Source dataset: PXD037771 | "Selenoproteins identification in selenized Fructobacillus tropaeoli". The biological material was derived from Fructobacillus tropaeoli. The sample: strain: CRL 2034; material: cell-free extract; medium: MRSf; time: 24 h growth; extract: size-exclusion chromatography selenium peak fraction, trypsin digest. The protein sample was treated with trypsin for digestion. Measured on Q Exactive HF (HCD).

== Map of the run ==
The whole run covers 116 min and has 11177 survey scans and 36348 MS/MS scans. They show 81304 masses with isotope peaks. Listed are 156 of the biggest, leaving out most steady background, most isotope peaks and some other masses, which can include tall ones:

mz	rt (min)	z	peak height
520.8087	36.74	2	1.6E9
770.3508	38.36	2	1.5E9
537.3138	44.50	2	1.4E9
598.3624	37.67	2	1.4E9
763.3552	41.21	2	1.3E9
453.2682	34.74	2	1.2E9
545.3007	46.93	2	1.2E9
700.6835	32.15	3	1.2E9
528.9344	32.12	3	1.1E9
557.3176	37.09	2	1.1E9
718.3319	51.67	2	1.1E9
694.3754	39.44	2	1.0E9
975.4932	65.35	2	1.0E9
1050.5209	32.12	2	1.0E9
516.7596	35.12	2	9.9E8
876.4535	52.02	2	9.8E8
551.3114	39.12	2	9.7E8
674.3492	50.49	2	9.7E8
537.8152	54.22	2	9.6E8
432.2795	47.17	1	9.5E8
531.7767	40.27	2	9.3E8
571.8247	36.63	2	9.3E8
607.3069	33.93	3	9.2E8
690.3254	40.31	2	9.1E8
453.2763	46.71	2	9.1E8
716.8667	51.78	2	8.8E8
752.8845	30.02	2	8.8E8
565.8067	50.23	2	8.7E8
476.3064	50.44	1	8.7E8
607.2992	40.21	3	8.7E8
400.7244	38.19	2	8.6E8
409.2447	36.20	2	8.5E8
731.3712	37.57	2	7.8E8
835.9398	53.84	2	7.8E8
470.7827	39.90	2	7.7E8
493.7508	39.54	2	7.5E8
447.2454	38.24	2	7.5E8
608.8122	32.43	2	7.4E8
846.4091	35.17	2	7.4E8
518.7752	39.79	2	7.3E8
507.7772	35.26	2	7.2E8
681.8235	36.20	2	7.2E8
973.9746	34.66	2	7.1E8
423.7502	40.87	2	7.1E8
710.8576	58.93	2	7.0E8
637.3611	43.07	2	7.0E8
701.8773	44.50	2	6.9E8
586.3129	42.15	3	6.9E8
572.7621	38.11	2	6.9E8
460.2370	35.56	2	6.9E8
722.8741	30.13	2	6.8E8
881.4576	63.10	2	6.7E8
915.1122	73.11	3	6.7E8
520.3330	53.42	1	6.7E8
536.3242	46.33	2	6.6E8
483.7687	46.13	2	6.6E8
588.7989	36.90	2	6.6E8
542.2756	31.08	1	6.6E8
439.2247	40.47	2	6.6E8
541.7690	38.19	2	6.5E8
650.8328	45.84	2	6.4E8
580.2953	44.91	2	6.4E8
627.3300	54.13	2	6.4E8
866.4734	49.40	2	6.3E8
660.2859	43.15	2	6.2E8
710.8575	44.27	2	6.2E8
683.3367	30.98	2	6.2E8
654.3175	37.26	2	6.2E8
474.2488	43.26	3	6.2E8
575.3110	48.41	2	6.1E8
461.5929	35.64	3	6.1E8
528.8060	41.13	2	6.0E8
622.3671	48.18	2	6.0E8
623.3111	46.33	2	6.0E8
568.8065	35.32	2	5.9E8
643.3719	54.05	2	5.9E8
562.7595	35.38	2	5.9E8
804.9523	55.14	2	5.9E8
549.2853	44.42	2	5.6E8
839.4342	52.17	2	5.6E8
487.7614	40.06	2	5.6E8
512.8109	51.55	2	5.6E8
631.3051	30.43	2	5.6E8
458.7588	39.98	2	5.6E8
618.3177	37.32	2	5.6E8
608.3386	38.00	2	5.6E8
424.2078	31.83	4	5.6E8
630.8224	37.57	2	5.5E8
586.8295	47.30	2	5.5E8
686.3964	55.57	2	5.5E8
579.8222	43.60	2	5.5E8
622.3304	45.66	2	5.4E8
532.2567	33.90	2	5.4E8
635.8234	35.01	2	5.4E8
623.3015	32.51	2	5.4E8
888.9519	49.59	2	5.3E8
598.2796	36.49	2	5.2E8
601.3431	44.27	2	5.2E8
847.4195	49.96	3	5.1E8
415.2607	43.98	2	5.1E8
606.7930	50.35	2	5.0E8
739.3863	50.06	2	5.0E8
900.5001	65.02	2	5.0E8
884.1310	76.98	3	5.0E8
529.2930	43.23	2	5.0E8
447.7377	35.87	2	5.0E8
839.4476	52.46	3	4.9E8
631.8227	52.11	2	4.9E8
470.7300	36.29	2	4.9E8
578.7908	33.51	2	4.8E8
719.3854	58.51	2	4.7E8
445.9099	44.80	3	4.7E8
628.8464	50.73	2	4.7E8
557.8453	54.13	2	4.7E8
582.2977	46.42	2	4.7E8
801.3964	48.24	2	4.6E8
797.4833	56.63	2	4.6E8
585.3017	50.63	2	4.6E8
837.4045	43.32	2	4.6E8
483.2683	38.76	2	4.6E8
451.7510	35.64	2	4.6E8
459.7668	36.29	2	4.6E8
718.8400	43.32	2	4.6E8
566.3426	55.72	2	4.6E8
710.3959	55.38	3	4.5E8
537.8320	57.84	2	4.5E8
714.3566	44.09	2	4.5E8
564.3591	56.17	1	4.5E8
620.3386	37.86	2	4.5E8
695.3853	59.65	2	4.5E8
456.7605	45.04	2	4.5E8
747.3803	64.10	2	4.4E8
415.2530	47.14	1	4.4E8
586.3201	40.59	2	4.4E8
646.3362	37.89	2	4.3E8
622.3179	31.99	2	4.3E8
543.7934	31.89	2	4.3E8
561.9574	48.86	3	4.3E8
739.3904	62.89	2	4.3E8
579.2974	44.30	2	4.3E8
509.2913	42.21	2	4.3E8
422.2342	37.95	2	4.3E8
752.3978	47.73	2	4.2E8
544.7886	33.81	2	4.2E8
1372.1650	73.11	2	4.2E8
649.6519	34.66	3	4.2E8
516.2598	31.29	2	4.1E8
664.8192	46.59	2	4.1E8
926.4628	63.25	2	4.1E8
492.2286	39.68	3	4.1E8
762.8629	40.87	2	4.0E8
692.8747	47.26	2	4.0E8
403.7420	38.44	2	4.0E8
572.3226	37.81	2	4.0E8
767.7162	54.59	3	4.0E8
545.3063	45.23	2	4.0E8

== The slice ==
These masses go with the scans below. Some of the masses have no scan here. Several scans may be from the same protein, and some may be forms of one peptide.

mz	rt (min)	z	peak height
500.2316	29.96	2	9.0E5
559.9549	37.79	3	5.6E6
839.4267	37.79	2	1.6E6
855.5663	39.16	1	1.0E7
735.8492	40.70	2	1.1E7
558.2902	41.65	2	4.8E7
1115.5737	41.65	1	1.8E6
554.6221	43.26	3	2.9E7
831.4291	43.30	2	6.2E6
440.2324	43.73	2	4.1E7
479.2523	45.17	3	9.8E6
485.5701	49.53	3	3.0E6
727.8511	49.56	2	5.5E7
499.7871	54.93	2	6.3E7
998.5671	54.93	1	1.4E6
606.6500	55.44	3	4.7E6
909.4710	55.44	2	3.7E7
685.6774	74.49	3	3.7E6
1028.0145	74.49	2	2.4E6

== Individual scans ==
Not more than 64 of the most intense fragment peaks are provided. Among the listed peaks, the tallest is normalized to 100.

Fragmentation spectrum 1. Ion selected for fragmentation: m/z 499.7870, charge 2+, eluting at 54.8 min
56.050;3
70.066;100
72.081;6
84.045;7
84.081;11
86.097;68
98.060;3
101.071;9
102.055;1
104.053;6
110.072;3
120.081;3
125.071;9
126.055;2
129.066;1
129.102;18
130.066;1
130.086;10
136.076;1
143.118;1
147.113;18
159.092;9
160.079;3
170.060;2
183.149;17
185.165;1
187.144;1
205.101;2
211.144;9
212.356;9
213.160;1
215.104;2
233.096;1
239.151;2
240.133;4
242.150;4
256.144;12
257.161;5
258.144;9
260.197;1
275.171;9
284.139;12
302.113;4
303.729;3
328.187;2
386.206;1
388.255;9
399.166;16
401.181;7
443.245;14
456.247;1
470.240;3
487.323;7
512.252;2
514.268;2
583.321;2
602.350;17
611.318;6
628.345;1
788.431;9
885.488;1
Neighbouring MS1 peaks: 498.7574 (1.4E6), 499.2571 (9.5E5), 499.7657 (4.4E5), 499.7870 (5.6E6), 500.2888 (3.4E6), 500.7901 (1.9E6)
Peptide: LPWDVLQK (99%)
Identified fragments: 70.07 imm P; 86.10 imm L/I; 129.10 y1-H2O; 147.11 y1; 602.35 y5; 183.15 a2; 399.17 internal PWD; 443.25 y7^2; 256.14 internal PW-CO; 284.14 internal PW; 84.08 imm K-NH3; 130.09 y1-NH3; 788.43 y6; 388.26 y3; 101.07 imm Q; 258.14 y2-NH3; 211.14 b2; 159.09 imm W; 275.17 y2; 487.32 y4; 401.18 internal WDV; 84.05 imm Q-NH3; 72.08 imm V; 611.32 b5; 257.16 y2-H2O; 242.15 internal LQ; 302.11 internal WD; 583.32 a5; 328.19 internal DVL; 215.10 internal DV; 512.25 b4; 514.27 internal WDVL; 386.21 y6-NH3^2; 885.49 y7; 213.16 internal VL; 456.25 internal DVLQ; 185.17 internal VL-CO

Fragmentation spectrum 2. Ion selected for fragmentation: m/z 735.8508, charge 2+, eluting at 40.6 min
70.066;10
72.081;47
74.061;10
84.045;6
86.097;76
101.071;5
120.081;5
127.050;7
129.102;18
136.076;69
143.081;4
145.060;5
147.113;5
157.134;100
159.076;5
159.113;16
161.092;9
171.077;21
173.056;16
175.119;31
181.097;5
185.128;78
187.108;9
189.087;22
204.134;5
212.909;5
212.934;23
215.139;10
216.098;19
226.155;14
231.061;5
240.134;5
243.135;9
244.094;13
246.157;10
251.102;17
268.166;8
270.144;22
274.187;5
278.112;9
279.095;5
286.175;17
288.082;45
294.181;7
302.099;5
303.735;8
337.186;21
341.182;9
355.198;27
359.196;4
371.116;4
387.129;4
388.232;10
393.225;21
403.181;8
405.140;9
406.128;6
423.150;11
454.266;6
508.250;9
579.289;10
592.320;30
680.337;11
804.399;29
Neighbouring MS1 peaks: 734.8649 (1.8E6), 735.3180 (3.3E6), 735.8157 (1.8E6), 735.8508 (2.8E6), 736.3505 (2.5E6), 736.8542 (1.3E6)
Peptide: AITSVDGM[+15.9949]TADFAR (99%)
Identified fragments: 157.13 a2; 185.13 b2; 86.10 imm L/I; 72.08 imm V; 175.12 y1; 355.20 b4-H2O; 189.09 internal TS; 393.23 y3; 171.08 internal TS-H2O; 286.18 b3; 173.06 internal DG; 159.11 internal SV-CO; 680.34 y6; 74.06 imm T; 246.16 y2; 215.14 internal IT; 579.29 y5; 508.25 y4; 161.09 internal TS-CO; 187.11 internal SV; 268.17 b3-H2O; 403.18 internal TSVD; 454.27 b5-H2O; 120.08 imm F; 145.06 internal DG-CO

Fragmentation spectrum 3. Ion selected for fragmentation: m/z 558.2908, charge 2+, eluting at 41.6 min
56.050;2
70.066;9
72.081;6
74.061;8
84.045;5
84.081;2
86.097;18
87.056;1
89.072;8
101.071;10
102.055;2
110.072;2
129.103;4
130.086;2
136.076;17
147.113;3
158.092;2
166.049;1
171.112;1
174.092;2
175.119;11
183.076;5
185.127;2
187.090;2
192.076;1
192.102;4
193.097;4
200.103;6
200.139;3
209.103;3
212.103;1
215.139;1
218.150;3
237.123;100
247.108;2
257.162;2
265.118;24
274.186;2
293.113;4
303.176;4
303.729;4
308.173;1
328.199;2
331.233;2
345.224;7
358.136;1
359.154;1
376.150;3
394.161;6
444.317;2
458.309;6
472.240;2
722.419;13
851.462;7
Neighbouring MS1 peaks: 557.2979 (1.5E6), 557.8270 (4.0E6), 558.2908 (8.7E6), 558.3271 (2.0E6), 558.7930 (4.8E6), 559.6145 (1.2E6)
Peptide: TYEYTIAVR (99%)
Identified fragments: 237.12 a2; 265.12 b2; 86.10 imm L/I; 136.08 imm Y; 722.42 y6; 175.12 y1; 74.06 a1; 345.22 y3; 851.46 y7; 72.08 imm V; 458.31 y4; 394.16 b3; 84.05 imm E-H2O; 293.11 internal YE; 376.15 b3-H2O; 247.11 b2-H2O; 102.06 imm E; 328.20 y3-NH3; 274.19 y2; 257.16 y2-NH3; 185.13 internal IA; 158.09 y1-NH3; 171.11 internal AV; 215.14 internal TI

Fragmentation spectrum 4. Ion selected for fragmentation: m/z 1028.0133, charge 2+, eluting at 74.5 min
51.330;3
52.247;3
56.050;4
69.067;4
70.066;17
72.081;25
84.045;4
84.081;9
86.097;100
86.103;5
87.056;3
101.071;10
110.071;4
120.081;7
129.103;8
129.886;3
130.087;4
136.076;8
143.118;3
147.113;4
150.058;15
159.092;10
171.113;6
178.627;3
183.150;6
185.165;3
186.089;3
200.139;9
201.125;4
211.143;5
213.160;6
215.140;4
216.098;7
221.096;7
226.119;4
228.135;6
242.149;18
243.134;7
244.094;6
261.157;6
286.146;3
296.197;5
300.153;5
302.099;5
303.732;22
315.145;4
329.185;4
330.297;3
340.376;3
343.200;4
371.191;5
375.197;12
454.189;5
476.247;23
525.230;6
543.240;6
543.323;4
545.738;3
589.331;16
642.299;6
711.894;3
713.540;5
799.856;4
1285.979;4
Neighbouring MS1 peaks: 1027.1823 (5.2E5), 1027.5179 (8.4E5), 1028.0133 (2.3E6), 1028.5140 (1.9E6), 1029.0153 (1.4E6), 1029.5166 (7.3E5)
Peptide: AGLEGDVWQYFTVLTNNK (99%)
Identified fragments: 86.10 imm L/I; 72.08 imm V; 476.25 y4; 242.15 b3; 589.33 y5; 375.20 y3; 101.07 a2; 159.09 imm W; 84.08 imm K-NH3; 129.10 y1-H2O; 136.08 imm Y; 120.08 imm F; 216.10 internal TN; 243.13 internal LE; 213.16 internal VL; 525.23 b6-H2O; 543.24 b6; 261.16 y2; 171.11 internal GL; 302.10 internal EGD; 371.19 b4; 300.15 internal GLE; 147.11 y1; 215.14 internal LT; 315.15 internal WQ; 201.13 internal TV; 84.05 imm E-H2O; 343.20 a4; 130.09 y1-NH3; 185.17 internal VL-CO; 143.12 internal GL-CO; 87.06 imm N

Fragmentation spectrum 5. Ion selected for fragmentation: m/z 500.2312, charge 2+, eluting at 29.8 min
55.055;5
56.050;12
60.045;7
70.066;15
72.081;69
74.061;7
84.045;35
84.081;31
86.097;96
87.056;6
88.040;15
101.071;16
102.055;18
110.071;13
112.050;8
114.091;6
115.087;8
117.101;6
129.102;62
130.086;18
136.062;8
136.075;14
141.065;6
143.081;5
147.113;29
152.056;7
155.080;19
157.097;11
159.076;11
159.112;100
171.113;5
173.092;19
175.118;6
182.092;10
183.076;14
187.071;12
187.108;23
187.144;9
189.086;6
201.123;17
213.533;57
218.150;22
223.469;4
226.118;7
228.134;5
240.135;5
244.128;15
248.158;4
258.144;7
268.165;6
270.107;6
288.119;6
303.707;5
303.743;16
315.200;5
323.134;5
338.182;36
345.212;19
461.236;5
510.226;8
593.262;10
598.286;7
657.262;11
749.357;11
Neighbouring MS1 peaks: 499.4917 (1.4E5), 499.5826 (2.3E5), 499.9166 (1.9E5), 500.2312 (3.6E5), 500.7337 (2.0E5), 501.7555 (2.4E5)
Peptide: SVGVM[+15.9949]GDYR (99%)
Identified fragments: 159.11 a2; 72.08 imm V; 338.18 y2; 187.11 b2; 244.13 b3; 88.04 imm D; 136.08 imm Y; 749.36 y7-CH4SO; 657.26 y5; 593.26 y5-CH4SO; 510.23 y4; 60.05 a1; 226.12 b3-H2O; 175.12 y1

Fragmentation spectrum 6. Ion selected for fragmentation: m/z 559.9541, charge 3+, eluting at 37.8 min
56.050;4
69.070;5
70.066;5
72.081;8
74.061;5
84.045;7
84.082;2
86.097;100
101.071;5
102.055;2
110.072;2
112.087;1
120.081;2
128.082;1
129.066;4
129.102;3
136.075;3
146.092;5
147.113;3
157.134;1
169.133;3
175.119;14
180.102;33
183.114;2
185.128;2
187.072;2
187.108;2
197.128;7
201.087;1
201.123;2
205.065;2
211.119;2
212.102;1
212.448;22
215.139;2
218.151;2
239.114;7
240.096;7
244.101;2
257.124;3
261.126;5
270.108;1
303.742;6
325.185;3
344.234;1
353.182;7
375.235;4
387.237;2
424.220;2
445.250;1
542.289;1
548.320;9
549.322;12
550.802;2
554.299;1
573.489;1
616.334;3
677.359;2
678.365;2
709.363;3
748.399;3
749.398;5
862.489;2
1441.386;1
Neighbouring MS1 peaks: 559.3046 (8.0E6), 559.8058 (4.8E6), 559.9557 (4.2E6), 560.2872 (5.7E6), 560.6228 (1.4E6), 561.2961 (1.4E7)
Peptide: IM[+15.9949]GEITEDRLETVR (90%)
Identified fragments: 86.10 imm L/I; 175.12 y1; 72.08 imm V; 197.13 b2-CH4SO; 84.05 imm E-H2O; 261.13 b2; 74.06 imm T; 375.24 y3; 709.36 y12^2; 616.33 y10^2; 387.24 y6^2; 102.06 imm E; 112.09 imm R-NH3

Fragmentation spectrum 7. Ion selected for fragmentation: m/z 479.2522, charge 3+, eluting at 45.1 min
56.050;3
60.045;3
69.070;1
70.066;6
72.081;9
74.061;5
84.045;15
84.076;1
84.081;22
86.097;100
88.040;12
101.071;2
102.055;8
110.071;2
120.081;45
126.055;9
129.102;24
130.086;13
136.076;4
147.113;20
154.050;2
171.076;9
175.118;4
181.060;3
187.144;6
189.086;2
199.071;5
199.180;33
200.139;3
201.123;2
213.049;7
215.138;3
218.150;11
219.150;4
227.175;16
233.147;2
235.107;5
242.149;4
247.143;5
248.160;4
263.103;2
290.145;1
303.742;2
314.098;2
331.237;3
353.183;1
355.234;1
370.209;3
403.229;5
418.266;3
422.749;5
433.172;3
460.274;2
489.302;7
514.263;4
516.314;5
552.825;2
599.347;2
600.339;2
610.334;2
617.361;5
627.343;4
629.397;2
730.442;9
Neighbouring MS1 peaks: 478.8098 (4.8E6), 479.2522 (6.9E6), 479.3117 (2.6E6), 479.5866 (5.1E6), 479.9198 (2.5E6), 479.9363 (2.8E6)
Peptide: ESDFILRDEIAK (99%)
Identified fragments: 86.10 imm L/I; 120.08 imm F; 129.10 y1-H2O; 84.08 imm K-NH3; 147.11 y1; 84.05 imm E-H2O; 130.09 y1-NH3; 88.04 imm D; 218.15 y2; 102.06 a1; 235.11 internal DF-CO; 422.75 y7^2; 199.07 b2-H2O; 74.06 y1^2; 514.26 internal LRDE; 60.05 imm S; 331.24 y3; 200.14 y2-H2O; 552.83 y9^2; 189.09 a2; 314.10 b3-H2O; 263.10 internal DF; 610.33 y10^2; 201.12 y2-NH3; 460.27 y4
Probable second peptide in the scan: LLLQAGITK, 2+, precursor 478.81. Ions: 227.18 b2; 248.16 y2; 418.27 y4; 489.30 y5; 617.36 y6; 730.44 y7

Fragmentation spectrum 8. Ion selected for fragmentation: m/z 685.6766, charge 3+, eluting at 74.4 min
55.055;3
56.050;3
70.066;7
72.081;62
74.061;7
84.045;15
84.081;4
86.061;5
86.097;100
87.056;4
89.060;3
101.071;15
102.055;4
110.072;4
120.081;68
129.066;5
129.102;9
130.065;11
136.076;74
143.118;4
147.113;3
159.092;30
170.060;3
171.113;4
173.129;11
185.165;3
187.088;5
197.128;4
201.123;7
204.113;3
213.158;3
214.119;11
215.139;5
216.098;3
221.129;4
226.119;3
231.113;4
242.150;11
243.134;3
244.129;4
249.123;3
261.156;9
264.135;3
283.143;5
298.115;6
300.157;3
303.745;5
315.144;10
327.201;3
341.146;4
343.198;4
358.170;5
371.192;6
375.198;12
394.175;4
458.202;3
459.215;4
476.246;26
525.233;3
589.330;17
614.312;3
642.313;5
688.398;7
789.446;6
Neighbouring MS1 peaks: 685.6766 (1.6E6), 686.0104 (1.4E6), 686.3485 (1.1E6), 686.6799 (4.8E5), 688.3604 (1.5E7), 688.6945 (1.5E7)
Same neutral mass as scan 4, at another charge and at about the same time. The peaks in common include scan 4's b3, b4, y1, y2, y3, y4 and y5.
Peptide: AGLEGDVWQYFTVLTNNK (99%)
Identified fragments: 86.10 imm L/I; 136.08 imm Y; 120.08 imm F; 72.08 imm V; 159.09 imm W; 476.25 y4; 589.33 y5; 84.05 imm E-H2O; 101.07 a2; 375.20 y3; 173.13 internal TV-CO; 242.15 b3; 315.14 internal WQ; 261.16 y2; 129.10 y1-H2O; 74.06 y1^2; 688.40 y6; 201.12 internal TV; 371.19 b4; 789.45 y7; 642.31 b7; 358.17 y3-NH3; 129.07 b2; 215.14 internal LT; 231.11 internal FT-H2O; 171.11 internal GL; 197.13 internal LT-H2O; 102.06 imm E; 343.20 a4; 143.12 internal GL-CO; 244.13 y2-NH3; 84.08 imm K-NH3; 87.06 imm N; 459.22 y4-NH3; 221.13 internal FT-CO; 243.13 internal LE; 147.11 y1; 185.17 internal VL-CO; 525.23 b6-H2O; 216.10 internal TN; 614.31 a7; 300.16 internal GLE; 213.16 internal VL; 458.20 internal GDVW; 249.12 internal FT

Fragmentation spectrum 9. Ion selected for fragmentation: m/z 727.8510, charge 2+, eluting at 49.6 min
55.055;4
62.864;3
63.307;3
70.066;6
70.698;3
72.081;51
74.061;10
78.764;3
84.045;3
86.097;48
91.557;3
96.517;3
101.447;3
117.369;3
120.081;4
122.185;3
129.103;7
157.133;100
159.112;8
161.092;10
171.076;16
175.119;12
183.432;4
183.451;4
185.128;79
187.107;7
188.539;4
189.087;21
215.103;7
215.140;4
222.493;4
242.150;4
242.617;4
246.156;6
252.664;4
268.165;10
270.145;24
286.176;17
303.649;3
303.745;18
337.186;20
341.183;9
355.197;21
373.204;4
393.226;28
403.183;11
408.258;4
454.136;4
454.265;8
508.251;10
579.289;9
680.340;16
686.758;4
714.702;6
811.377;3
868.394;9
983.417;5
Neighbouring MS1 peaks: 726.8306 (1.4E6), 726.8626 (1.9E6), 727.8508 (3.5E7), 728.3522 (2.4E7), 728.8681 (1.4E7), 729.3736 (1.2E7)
Against scan 2, the neutral mass is about 16.00 Da lighter. Recurring here: scan 2's b2, b3, y1, y2, y3, y4, y5 and y6.
Peptide: AITSVDGMTADFAR (99%)
Identified fragments: 157.13 a2; 185.13 b2; 72.08 imm V; 86.10 imm L/I; 393.23 y3; 355.20 b4-H2O; 189.09 internal TS; 286.18 b3; 171.08 internal TS-H2O; 680.34 y6; 175.12 y1; 403.18 internal TSVD; 161.09 internal TS-CO; 74.06 imm T; 508.25 y4; 268.17 b3-H2O; 579.29 y5; 868.39 y8; 454.27 b5-H2O; 159.11 internal SV-CO; 187.11 internal SV; 215.10 internal VD; 246.16 y2; 983.42 y9; 215.14 internal IT; 373.20 b4; 120.08 imm F; 811.38 y7

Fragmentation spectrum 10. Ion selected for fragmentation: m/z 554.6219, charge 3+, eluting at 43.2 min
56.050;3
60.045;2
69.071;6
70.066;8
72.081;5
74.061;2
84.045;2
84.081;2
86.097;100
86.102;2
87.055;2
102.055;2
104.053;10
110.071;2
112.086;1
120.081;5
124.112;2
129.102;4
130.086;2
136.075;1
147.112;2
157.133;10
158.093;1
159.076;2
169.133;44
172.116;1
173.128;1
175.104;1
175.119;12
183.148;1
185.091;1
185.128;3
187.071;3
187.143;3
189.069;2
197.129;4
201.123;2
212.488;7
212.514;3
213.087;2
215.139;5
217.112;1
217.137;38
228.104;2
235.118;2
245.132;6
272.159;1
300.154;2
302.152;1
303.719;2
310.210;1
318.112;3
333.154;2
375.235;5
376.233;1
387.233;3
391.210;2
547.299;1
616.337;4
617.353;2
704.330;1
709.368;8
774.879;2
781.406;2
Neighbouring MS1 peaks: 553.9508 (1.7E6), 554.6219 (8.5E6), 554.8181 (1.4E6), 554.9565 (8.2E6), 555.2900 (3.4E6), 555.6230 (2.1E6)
Against scan 6, this peptide measures about 16.00 Da lighter. Shared peaks include that scan's y1, y3, y6^2, y10^2 and y12^2. Shifted by that mass: that scan's b2 to 245.13.
Peptide: IMGEITEDRLETVR (99%)
Identified fragments: 86.10 imm L/I; 217.14 a2; 175.12 y1; 104.05 imm M; 709.37 y12^2; 245.13 b2; 215.14 internal IT; 72.08 imm V; 375.24 y3; 197.13 internal IT-H2O; 616.34 y10^2; 187.07 internal GE; 318.11 internal MGE; 187.14 internal IT-CO; 387.23 y6^2; 74.06 imm T; 300.15 internal GEI; 774.88 y13^2; 189.07 internal MG; 102.06 imm E; 201.12 internal TV; 84.05 imm E-H2O; 159.08 internal GE-CO; 617.35 y5; 173.13 internal TV-CO; 302.15 b3; 112.09 imm R-NH3; 158.09 y1-NH3

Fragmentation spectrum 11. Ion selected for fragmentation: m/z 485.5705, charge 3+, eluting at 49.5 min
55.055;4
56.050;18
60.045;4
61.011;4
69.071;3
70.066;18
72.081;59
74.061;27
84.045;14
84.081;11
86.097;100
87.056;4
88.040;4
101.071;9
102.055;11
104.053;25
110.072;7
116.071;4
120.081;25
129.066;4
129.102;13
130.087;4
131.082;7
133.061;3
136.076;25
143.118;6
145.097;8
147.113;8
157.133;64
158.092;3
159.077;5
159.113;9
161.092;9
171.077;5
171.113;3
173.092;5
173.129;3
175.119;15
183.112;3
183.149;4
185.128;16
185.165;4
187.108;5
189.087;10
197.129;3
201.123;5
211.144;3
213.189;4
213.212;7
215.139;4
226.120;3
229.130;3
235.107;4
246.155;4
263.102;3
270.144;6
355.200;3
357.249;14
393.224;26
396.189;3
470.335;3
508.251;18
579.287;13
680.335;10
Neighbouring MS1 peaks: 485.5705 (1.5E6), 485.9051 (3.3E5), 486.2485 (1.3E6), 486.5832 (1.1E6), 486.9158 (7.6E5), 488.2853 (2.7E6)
Same neutral mass as scan 9, in a different charge state and at about the same time. Shared peaks include scan 9's b2, y1, y2, y3, y4, y5 and y6.
Peptide: AITSVDGMTADFAR (99%)
Identified fragments: 86.10 imm L/I; 157.13 a2; 72.08 imm V; 74.06 imm T; 393.22 y3; 104.05 imm M; 120.08 imm F; 508.25 y4; 185.13 b2; 175.12 y1; 579.29 y5; 189.09 internal TS; 680.34 y6; 159.11 internal SV-CO; 161.09 internal TS-CO; 145.10 internal TA-CO; 173.09 internal TA; 171.08 internal TS-H2O; 187.11 internal SV; 246.16 y2; 88.04 imm D; 215.14 internal IT; 60.05 imm S; 235.11 internal DF-CO; 158.09 y1-NH3; 229.13 y2-NH3; 197.13 internal IT-H2O; 263.10 internal DF; 355.20 b4-H2O

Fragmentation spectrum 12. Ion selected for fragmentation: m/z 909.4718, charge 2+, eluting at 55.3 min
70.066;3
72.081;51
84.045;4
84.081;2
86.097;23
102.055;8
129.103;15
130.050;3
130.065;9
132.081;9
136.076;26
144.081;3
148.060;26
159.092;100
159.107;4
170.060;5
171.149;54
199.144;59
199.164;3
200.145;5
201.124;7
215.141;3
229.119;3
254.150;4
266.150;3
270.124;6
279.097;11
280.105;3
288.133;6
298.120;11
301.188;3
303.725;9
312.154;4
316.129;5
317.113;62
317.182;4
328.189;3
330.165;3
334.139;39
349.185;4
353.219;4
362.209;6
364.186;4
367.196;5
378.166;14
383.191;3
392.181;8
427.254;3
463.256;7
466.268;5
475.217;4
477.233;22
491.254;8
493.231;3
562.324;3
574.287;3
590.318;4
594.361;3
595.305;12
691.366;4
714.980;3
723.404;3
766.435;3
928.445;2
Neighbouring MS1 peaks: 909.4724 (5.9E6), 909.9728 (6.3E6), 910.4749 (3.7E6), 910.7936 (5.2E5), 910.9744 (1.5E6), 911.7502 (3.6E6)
Peptide: VVYDITAKPPATVEWE (99%)
Identified fragments: 159.09 imm W; 199.14 b2; 171.15 a2; 72.08 imm V; 334.14 y2; 148.06 y1; 136.08 imm Y; 86.10 imm L/I; 477.23 b4; 378.17 internal VYD; 595.31 internal PPATVE; 279.10 internal YD; 392.18 internal YDI; 102.06 imm E; 201.12 internal TV; 362.21 b3; 316.13 y2-H2O; 466.27 internal PPATV; 367.20 internal PPAT; 84.05 imm E-H2O; 590.32 b5; 691.37 b6; 312.15 internal DIT-H2O; 229.12 internal DI; 562.32 a5; 330.17 internal DIT; 266.15 internal PPA; 493.23 internal YDIT; 301.19 internal TAK; 70.07 imm P; 130.05 y1-H2O; 215.14 internal IT; 928.45 y8; 84.08 imm K-NH3

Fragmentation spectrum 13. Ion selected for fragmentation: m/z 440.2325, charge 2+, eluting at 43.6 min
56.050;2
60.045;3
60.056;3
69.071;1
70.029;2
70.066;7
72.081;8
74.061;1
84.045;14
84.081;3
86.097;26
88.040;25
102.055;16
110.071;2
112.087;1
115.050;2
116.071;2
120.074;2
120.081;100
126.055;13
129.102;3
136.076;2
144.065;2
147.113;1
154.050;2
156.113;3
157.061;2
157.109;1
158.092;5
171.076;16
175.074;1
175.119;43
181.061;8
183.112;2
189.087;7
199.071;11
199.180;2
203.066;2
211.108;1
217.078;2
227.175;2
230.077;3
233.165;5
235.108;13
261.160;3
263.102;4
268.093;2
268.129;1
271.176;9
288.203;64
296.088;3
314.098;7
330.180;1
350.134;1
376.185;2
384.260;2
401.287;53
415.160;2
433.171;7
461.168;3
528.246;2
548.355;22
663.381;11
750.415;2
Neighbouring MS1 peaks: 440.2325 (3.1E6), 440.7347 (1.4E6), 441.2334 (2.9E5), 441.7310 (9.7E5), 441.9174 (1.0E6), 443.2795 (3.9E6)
Peptide: ESDFILR (99%)
Identified fragments: 120.08 imm F; 288.20 y2; 401.29 y3; 175.12 y1; 86.10 imm L/I; 88.04 imm D; 548.36 y4; 102.06 a1; 84.05 imm E-H2O; 235.11 internal DF-CO; 663.38 y5; 199.07 b2-H2O; 271.18 y2-NH3; 189.09 a2; 314.10 b3-H2O; 158.09 y1-NH3; 233.17 internal FI-CO; 263.10 internal DF; 60.05 imm S; 261.16 internal FI; 461.17 b4-H2O; 199.18 internal IL-CO; 227.18 internal IL; 750.42 y6; 384.26 y3-NH3; 203.07 internal SD; 376.19 internal DFI; 112.09 imm R-NH3; 350.13 internal SDF; 157.11 y1-H2O

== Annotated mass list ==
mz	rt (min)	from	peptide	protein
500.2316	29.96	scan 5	SVGVM[+15.9949]GDYR	guaA
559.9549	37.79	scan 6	IM[+15.9949]GEITEDRLETVR	guaA
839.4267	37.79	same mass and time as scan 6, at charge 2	IM[+15.9949]GEITEDRLETVR	guaA
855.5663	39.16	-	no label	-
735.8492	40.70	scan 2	AITSVDGM[+15.9949]TADFAR	guaA
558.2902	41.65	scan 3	TYEYTIAVR	guaA
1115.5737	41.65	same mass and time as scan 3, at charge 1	TYEYTIAVR	guaA
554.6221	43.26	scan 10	IMGEITEDRLETVR	guaA
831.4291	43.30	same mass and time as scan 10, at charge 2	IMGEITEDRLETVR	guaA
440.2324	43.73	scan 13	ESDFILR	guaA
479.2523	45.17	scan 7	ESDFILRDEIAK	guaA
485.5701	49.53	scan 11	AITSVDGMTADFAR	guaA
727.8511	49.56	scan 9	AITSVDGMTADFAR	guaA
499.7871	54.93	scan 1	LPWDVLQK	guaA
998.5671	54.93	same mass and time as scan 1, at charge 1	LPWDVLQK	guaA
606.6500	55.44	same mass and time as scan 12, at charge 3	VVYDITAKPPATVEWE	guaA
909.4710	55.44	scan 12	VVYDITAKPPATVEWE	guaA
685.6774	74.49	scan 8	AGLEGDVWQYFTVLTNNK	guaA
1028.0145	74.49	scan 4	AGLEGDVWQYFTVLTNNK	guaA

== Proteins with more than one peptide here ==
- Scans 1, 2, 3, 4, 5, 6, 7, 8, 9, 10, 11, 12 and 13: 9 peptides of GMP synthase [glutamine-hydrolyzing] (guaA, A0ABN9YSB5). These scans cover residues 400-483 and 498-513 of its 513 residues.